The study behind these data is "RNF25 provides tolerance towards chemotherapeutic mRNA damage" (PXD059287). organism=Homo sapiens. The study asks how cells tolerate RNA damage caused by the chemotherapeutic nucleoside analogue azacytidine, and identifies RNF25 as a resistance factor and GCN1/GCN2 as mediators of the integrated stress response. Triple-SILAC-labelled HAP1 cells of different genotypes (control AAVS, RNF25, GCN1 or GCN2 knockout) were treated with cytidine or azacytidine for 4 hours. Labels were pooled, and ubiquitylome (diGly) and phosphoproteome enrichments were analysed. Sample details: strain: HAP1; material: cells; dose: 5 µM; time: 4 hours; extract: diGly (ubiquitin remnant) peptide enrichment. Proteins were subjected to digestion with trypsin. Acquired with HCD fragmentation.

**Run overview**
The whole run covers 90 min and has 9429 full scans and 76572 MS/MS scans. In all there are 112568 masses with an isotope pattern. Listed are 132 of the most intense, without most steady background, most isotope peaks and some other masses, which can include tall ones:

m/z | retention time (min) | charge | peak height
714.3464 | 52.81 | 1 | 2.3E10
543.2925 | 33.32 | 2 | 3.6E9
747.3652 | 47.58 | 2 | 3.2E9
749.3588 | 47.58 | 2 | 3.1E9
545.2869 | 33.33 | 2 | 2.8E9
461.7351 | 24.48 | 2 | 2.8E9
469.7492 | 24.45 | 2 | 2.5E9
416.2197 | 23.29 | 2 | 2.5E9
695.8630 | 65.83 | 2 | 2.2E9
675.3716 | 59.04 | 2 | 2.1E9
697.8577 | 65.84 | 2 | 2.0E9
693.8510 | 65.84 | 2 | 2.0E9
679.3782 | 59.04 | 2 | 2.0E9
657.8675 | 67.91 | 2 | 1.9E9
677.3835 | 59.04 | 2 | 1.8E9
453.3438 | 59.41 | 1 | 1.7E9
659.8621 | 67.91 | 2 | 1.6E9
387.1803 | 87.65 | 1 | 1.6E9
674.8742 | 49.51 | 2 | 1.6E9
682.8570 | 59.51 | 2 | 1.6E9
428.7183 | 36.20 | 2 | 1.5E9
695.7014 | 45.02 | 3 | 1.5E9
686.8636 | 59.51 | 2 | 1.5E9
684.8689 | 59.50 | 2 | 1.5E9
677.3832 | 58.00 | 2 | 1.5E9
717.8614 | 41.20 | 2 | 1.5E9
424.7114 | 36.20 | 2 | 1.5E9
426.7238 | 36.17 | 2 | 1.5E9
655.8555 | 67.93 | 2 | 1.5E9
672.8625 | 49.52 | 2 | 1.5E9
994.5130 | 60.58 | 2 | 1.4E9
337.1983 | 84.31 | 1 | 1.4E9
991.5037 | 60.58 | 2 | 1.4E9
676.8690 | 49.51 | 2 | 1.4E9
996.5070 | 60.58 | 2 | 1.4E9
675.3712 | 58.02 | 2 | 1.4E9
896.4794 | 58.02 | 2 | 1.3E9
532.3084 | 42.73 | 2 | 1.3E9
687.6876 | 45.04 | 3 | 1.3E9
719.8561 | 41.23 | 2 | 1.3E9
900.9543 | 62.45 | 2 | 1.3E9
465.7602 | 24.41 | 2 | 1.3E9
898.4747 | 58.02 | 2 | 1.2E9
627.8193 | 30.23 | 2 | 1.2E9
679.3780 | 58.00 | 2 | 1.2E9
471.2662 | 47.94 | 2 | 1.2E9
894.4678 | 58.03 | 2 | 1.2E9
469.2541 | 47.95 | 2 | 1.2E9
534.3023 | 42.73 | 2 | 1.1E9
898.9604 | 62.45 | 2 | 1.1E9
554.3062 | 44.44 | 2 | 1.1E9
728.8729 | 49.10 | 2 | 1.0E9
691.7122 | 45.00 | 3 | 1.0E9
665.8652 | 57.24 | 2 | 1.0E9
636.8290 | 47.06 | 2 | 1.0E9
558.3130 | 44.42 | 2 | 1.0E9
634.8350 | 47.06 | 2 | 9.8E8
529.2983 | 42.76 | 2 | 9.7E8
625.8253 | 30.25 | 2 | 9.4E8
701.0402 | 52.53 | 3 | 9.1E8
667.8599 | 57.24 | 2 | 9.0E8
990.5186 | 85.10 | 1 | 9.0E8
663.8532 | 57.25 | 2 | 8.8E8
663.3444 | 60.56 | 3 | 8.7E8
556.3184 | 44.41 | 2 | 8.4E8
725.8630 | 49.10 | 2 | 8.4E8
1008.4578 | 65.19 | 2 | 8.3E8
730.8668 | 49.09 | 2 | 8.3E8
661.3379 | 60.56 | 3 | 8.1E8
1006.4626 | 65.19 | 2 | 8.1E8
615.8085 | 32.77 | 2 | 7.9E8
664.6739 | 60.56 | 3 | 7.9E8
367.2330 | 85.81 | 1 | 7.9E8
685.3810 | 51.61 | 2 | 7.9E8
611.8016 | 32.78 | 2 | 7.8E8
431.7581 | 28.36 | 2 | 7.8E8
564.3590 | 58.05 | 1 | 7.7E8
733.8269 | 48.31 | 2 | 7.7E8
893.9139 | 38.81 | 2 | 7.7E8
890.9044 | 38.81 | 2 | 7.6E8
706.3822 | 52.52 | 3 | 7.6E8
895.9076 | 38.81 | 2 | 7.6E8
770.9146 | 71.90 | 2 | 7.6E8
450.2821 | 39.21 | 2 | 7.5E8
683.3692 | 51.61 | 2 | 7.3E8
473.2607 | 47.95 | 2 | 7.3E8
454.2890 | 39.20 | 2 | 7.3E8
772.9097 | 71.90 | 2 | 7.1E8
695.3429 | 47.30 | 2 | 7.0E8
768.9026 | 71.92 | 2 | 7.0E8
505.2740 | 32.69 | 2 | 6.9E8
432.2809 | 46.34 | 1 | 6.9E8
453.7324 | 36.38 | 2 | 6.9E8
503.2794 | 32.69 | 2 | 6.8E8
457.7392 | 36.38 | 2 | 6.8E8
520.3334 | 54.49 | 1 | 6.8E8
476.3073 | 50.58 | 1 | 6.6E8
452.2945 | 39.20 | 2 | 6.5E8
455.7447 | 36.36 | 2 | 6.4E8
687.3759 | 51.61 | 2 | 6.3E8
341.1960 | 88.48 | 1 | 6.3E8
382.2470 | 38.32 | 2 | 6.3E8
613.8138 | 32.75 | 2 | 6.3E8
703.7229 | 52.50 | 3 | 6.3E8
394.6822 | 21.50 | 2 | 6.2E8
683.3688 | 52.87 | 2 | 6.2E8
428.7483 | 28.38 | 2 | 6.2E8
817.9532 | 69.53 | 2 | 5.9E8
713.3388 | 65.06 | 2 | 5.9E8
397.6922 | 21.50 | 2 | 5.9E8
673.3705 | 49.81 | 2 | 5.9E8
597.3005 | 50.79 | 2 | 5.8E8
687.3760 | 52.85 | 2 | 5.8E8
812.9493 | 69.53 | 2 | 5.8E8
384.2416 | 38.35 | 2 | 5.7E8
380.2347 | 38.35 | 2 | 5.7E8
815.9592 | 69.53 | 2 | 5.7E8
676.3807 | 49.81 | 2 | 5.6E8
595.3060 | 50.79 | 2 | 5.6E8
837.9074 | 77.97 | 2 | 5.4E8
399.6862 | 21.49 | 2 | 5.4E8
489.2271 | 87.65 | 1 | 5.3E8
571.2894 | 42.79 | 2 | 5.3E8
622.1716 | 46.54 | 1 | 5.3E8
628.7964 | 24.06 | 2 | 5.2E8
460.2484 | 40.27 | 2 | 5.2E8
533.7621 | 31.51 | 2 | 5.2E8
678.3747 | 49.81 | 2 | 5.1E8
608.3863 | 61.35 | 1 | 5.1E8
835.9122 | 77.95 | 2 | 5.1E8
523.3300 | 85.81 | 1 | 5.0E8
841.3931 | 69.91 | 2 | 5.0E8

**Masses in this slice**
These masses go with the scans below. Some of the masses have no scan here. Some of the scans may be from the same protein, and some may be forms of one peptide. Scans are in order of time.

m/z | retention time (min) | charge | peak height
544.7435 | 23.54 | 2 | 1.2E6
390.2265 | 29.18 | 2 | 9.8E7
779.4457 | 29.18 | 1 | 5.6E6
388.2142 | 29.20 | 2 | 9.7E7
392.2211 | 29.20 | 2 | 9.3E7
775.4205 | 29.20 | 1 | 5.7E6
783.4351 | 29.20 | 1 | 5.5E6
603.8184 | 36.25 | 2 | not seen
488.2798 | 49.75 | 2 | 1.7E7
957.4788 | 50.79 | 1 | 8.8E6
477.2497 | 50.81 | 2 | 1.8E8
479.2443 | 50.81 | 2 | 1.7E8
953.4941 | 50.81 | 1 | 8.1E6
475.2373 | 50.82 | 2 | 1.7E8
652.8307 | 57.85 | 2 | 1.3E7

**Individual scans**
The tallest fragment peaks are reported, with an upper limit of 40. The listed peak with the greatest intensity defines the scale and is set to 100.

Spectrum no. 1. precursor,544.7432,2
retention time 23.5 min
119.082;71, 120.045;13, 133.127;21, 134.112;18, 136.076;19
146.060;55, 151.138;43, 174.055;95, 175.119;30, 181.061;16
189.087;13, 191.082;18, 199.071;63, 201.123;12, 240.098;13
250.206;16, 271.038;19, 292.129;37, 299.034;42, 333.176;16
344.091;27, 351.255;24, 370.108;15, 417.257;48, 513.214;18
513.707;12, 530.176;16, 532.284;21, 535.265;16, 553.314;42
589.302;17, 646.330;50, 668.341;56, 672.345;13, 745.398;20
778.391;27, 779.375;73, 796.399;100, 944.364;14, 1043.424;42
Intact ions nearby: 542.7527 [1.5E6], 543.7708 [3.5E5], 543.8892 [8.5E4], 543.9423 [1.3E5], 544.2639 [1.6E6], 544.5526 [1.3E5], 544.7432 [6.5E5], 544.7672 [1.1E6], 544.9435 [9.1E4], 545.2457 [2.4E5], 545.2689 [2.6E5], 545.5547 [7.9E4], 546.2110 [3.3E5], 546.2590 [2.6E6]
Sequences that fit:
1. C[+125.0477]DVNDK[+114.0429]R [very likely, 90%]
Protein: Ras-related protein Rab-8A (RAB8A, P61006)
Ions assigned: 175.119 y_1, 344.091 b_2, 417.257 y_2, 532.284 y_3, 646.330 y_4, 745.398 y_5

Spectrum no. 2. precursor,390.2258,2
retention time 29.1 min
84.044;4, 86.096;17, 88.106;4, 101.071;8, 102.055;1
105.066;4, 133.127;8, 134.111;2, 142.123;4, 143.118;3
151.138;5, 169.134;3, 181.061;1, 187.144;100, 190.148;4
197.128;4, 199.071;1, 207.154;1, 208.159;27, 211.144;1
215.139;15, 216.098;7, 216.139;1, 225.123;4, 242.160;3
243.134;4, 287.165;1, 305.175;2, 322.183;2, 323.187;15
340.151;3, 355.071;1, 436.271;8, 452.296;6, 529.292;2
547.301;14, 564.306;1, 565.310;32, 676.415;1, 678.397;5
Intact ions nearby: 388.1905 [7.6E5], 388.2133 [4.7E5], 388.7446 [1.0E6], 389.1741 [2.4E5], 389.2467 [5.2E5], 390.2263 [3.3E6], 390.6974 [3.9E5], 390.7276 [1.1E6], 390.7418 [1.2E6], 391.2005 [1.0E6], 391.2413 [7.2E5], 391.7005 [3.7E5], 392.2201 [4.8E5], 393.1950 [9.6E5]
Sequences that fit:
1. TIELDGK(+4) [near certain, 99%]
Protein: Ras-related protein Rab-8A (RAB8A, P61006) (or a close relative)
Ions assigned: 84.044 immonium E-H2O, 86.096 immonium L/I, 102.055 immonium E, 133.127 y_1-H2O, 134.111 y_1-NH3, 151.138 y_1, 187.144 a_2, 190.148 y_2-H2O, 197.128 b_2-H2O, 208.159 y_2, 215.139 b_2, 225.123 internal-IE-H2O, 243.134 internal-IE, 305.175 y_3-H2O, 323.187 y_3, 436.271 y_4, 547.301 y_5-H2O, 565.310 y_5, 678.397 y_6

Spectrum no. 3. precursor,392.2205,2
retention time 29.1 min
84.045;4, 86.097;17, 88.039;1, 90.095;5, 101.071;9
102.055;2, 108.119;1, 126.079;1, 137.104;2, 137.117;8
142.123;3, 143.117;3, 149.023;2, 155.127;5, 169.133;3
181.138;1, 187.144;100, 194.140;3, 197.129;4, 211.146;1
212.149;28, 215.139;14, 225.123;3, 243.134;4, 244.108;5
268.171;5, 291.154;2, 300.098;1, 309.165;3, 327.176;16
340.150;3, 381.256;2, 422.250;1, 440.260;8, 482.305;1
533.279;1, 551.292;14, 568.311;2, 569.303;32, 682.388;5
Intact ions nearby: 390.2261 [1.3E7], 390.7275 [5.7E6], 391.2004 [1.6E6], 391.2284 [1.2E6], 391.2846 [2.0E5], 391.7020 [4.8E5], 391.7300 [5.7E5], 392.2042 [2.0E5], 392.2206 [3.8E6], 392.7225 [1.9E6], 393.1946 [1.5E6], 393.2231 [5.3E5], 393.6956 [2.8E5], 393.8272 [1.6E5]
Compared with scan 2, this peptide measures about 3.99 Da heavier. Shared peaks include scan 2's b_2. Shifted by that mass: scan 2's y_1 to 155.127, y_2 to 212.149, y_3 to 327.176, y_4 to 440.260, y_5 to 569.303.
Sequences that fit:
1. TIELDGK(+8) [near certain, 99%]
Protein: Ras-related protein Rab-8A (RAB8A, P61006) (or a close relative)
Ions assigned: 84.045 immonium E-H2O, 86.097 immonium L/I, 88.039 immonium D, 102.055 immonium E, 137.117 y_1-H2O, 155.127 y_1, 187.144 a_2, 197.129 b_2-H2O, 212.149 y_2, 215.139 b_2, 225.123 internal-IE-H2O, 243.134 internal-IE, 309.165 y_3-H2O, 327.176 y_3, 422.250 y_4-H2O, 440.260 y_4, 551.292 y_5-H2O, 569.303 y_5, 682.388 y_6

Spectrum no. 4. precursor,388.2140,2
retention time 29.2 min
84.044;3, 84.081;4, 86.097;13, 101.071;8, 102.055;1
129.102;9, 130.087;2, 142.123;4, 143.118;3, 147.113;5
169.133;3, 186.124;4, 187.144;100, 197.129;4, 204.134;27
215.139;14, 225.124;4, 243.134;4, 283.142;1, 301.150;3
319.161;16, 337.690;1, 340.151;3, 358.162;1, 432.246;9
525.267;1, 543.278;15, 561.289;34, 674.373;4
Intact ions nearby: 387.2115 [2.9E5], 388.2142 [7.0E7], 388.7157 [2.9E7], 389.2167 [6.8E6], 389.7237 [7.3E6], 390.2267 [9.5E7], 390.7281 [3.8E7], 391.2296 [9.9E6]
Relative to scan 2, the neutral mass is about 4.02 Da lighter. Recurring here: scan 2's b_2. Shifted by that mass: scan 2's y_1 to 147.113, y_2 to 204.134, y_3 to 319.161, y_4 to 432.246, y_5 to 561.289.
Sequences that fit:
1. TIELDGK [near certain, 99%]
Protein: Ras-related protein Rab-8A (RAB8A, P61006) (or a close relative)
Ions assigned: 84.044 immonium E-H2O, 84.081 immonium K-NH3, 86.097 immonium L/I, 102.055 immonium E, 129.102 y_1-H2O, 130.087 y_1-NH3, 147.113 y_1, 186.124 y_2-H2O, 187.144 a_2, 197.129 b_2-H2O, 204.134 y_2, 215.139 b_2, 225.124 internal-IE-H2O, 243.134 internal-IE, 301.150 y_3-H2O, 319.161 y_3, 337.690 y_6²⁺, 340.151 internal-ELD-H2O, 358.162 internal-ELD, 432.246 y_4, 543.278 y_5-H2O, 561.289 y_5, 674.373 y_6

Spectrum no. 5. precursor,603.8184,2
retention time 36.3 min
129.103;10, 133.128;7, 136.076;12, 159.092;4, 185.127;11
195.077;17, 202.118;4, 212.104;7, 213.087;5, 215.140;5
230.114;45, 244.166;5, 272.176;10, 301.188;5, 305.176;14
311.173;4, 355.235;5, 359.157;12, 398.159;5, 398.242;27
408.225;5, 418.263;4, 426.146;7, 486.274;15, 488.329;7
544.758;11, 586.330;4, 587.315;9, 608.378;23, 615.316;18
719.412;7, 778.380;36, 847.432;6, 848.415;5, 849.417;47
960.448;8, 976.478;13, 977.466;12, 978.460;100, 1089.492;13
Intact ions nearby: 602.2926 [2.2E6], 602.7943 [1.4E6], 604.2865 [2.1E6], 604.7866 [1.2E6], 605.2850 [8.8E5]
Sequences that fit:
1. C[+125.0477]K[+114.0429]QPLPGPK [very likely, 90%]
Protein: CNK3/IPCEF1 fusion protein (CNK3/IPCEF1, G9CGD6) (or a close relative)
Ions assigned: 129.103 y_1-H2O, 244.166 y_2, 301.188 y_3, 398.242 y_4, 608.378 y_6, 719.412 y_7-NH3

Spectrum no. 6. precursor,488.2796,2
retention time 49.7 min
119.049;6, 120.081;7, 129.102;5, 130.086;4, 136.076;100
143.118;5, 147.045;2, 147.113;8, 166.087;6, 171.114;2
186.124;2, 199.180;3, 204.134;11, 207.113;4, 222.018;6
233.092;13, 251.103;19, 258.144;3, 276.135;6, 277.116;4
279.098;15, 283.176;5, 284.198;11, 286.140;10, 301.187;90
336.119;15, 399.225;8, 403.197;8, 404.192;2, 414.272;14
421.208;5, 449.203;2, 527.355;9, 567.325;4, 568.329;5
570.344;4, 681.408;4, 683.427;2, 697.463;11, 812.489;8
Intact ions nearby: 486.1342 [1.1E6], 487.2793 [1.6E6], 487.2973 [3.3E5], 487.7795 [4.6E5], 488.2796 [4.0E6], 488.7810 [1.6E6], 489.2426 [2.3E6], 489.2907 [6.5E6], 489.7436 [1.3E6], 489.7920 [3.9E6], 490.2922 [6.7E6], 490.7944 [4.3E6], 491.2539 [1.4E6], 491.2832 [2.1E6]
Sequences that fit:
1. YDGIILPGK [near certain, 99%]
Protein: Large ribosomal subunit protein uL5 (RPL11, P62913)
Ions assigned: 129.102 y_1-H2O, 130.086 y_1-NH3, 136.076 immonium Y, 143.118 internal-GI-CO, 147.113 y_1, 171.114 internal-GI, 186.124 y_2-H2O, 204.134 y_2, 251.103 a_2, 279.098 b_2, 283.176 y_3-H2O, 284.198 internal-GII, 286.140 internal-DGI, 301.187 y_3, 336.119 b_3, 399.225 internal-DGII, 414.272 y_4, 421.208 a_4, 449.203 b_4, 527.355 y_5, 697.463 y_7, 812.489 y_8

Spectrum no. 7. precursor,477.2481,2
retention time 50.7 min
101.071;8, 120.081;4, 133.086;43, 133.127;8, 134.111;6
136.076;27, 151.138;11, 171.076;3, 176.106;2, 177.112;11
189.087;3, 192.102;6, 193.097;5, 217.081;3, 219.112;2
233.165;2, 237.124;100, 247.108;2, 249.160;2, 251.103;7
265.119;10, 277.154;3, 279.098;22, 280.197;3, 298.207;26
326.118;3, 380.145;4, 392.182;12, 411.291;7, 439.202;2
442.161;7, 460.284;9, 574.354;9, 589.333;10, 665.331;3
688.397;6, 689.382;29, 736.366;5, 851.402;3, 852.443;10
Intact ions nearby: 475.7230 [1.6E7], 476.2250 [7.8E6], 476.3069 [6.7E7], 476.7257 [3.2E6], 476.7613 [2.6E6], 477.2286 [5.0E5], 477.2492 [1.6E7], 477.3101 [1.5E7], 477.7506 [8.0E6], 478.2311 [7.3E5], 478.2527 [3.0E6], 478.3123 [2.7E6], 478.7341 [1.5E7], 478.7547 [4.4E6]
Sequences that fit:
1. TYDYLFK(+4) [near certain, 99%]
Protein: Ras-related protein Rab-8A (RAB8A, P61006) (or a close relative)
Ions assigned: 120.081 immonium F, 133.127 y_1-H2O, 134.111 y_1-NH3, 136.076 immonium Y, 151.138 y_1, 237.124 a_2, 247.108 b_2-H2O, 249.160 internal-YL-CO, 251.103 internal-YD-CO, 265.119 b_2, 277.154 internal-YL, 279.098 internal-YD, 280.197 y_2-H2O, 298.207 y_2, 380.145 b_3, 392.182 internal-DYL, 411.291 y_3, 442.161 internal-YDY, 574.354 y_4, 689.382 y_5, 852.443 y_6

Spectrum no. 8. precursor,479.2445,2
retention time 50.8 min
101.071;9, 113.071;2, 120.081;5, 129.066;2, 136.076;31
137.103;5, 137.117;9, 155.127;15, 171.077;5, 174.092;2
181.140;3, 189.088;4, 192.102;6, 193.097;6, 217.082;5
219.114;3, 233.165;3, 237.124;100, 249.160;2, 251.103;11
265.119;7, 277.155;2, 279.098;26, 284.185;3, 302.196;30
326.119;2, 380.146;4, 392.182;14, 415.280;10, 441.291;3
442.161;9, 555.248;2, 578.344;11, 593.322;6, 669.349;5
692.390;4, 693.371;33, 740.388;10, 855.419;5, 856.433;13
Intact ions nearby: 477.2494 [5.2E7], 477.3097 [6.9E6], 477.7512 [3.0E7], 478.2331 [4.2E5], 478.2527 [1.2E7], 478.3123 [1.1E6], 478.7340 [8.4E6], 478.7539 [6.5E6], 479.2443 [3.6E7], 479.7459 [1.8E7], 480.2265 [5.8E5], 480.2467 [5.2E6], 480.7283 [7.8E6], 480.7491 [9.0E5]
Compared with scan 7, the neutral mass is about 3.99 Da heavier. The peaks in common include that scan's b_2 and b_3. Moved by the same mass: scan 7's y_1 to 155.127, y_2 to 302.196, y_3 to 415.280, y_4 to 578.344, y_5 to 693.371.
Sequences that fit:
1. TYDYLFK(+8) [near certain, 99%]
Protein: Ras-related protein Rab-8A (RAB8A, P61006) (or a close relative)
Ions assigned: 120.081 immonium F, 136.076 immonium Y, 137.117 y_1-H2O, 155.127 y_1, 237.124 a_2, 249.160 internal-YL-CO, 251.103 internal-YD-CO, 265.119 b_2, 277.155 internal-YL, 279.098 internal-YD, 284.185 y_2-H2O, 302.196 y_2, 380.146 b_3, 392.182 internal-DYL, 415.280 y_3, 442.161 internal-YDY, 555.248 internal-YDYL, 578.344 y_4, 693.371 y_5, 856.433 y_6

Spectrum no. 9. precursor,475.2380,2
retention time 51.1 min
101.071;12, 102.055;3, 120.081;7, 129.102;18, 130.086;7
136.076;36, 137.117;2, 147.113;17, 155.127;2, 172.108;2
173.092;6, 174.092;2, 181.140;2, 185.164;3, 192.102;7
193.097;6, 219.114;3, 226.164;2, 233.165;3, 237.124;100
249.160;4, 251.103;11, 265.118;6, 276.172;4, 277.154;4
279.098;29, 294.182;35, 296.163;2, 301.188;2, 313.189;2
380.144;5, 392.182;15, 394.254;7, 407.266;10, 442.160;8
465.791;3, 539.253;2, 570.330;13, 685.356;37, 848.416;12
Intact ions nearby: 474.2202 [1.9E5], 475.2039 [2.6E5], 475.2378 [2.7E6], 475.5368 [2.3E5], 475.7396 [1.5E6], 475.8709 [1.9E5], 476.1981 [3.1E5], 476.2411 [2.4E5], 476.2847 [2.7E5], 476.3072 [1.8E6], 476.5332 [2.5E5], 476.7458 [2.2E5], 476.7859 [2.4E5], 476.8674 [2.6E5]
Relative to scan 7, the neutral mass is about 4.02 Da lighter. Recurring here: scan 7's b_2 and b_3. Shifted by that mass: that scan's y_1 to 147.113, y_2 to 294.182, y_3 to 407.266, y_4 to 570.330, y_5 to 685.356.
Sequences that fit:
1. TYDYLFK [near certain, 99%]
Protein: Ras-related protein Rab-8A (RAB8A, P61006) (or a close relative)
Ions assigned: 120.081 immonium F, 129.102 y_1-H2O, 130.086 y_1-NH3, 136.076 immonium Y, 147.113 y_1, 237.124 a_2, 251.103 internal-YD-CO, 265.118 b_2, 276.172 y_2-H2O, 277.154 y_2-NH3, 279.098 internal-YD, 294.182 y_2, 380.144 b_3, 392.182 internal-DYL, 407.266 y_3, 442.160 internal-YDY, 539.253 internal-DYLF, 570.330 y_4, 685.356 y_5, 848.416 y_6

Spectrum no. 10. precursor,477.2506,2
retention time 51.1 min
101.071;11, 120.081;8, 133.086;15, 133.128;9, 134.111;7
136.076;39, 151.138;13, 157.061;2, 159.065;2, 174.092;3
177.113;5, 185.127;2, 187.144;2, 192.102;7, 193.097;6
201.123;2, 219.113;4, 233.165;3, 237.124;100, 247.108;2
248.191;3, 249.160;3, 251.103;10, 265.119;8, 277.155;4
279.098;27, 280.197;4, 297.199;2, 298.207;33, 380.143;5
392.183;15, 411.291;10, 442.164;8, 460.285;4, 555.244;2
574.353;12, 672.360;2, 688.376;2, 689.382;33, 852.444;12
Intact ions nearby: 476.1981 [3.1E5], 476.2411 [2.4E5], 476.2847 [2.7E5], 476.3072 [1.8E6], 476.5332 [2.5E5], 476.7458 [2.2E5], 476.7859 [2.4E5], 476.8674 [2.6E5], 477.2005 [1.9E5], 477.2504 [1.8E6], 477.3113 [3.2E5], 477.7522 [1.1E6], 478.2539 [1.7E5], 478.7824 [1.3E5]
The same precursor as scan 7 and at about the same time. Recurring here: that scan's b_2, b_3, y_1, y_2, y_3, y_4, y_5 and y_6.
Sequences that fit:
1. TYDYLFK(+4) [near certain, 99%]
Protein: Ras-related protein Rab-8A (RAB8A, P61006) (or a close relative)
Ions assigned: 120.081 immonium F, 133.128 y_1-H2O, 134.111 y_1-NH3, 136.076 immonium Y, 151.138 y_1, 237.124 a_2, 247.108 b_2-H2O, 249.160 internal-YL-CO, 251.103 internal-YD-CO, 265.119 b_2, 277.155 internal-YL, 279.098 internal-YD, 280.197 y_2-H2O, 298.207 y_2, 380.143 b_3, 392.183 internal-DYL, 411.291 y_3, 442.164 internal-YDY, 555.244 internal-YDYL, 574.353 y_4, 672.360 y_5-NH3, 689.382 y_5, 852.444 y_6

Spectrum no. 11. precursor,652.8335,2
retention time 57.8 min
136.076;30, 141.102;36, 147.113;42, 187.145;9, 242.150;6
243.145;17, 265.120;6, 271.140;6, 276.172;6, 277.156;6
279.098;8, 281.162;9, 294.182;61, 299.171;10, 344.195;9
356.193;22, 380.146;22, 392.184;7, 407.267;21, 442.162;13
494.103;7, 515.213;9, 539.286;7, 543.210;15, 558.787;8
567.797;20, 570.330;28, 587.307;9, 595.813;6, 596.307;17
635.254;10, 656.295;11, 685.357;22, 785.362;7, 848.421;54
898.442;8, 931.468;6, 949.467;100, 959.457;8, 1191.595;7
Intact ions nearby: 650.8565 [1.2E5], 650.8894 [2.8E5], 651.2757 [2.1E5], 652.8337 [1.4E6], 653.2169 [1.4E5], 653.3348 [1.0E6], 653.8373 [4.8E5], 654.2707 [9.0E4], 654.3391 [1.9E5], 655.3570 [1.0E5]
Relative to scan 9, the neutral mass is about 355.19 Da heavier. The peaks in common include that scan's y_1, y_2, y_3, y_4, y_5 and y_6.
Sequences that fit:
1. (ac)-AK(gg)TYDYLFK [near certain, 99%]
Protein: Ras-related protein Rab-8A (RAB8A, P61006) (or a close relative)
Ions assigned: 136.076 immonium Y, 147.113 y_1, 265.120 internal-TY, 276.172 y_2-H2O, 277.156 y_2-NH3, 279.098 internal-YD, 294.182 y_2, 344.195 internal-K(gg)T, 356.193 b_2, 380.146 internal-TYD, 392.184 internal-DYL, 407.267 y_3, 442.162 internal-YDY, 543.210 internal-TYDY, 570.330 y_4, 587.307 y_8-H2O²⁺, 596.307 y_8²⁺, 685.357 y_5, 848.421 y_6, 949.467 y_7, 1191.595 y_8

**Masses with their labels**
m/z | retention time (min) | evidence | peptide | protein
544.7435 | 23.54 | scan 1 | C[+125.0477]DVNDK[+114.0429]R | RAB8A
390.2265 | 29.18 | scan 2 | TIELDGK(+4) | RAB8A (or a close relative)
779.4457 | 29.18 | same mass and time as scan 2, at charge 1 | TIELDGK(+4) | RAB8A (or a close relative)
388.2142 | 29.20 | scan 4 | TIELDGK | RAB8A (or a close relative)
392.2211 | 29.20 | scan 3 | TIELDGK(+8) | RAB8A (or a close relative)
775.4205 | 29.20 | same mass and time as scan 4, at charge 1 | TIELDGK | RAB8A (or a close relative)
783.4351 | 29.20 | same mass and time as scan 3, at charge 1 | TIELDGK(+8) | RAB8A (or a close relative)
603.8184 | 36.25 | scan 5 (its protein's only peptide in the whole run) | C[+125.0477]K[+114.0429]QPLPGPK | CNK3/IPCEF1 (or a close relative) (rests on one peptide)
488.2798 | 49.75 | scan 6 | YDGIILPGK | RPL11
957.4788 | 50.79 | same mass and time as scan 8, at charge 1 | TYDYLFK(+8) | RAB8A (or a close relative)
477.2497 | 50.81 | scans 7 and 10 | TYDYLFK(+4) | RAB8A (or a close relative)
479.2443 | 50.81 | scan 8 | TYDYLFK(+8) | RAB8A (or a close relative)
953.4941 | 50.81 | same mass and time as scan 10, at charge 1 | TYDYLFK(+4) | RAB8A (or a close relative)
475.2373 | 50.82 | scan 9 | TYDYLFK | RAB8A (or a close relative)
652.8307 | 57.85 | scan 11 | (ac)-AK(gg)TYDYLFK | RAB8A (or a close relative)

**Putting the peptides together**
- Scans 1, 2, 3, 4, 7, 8, 9, 10 and 11: 4 peptides of Ras-related protein Rab-8A (RAB8A, P61006). These scans cover residues 2-10, 49-55 and 123-129 of its 207 residues. 3 of the peptides could also come from a close relative.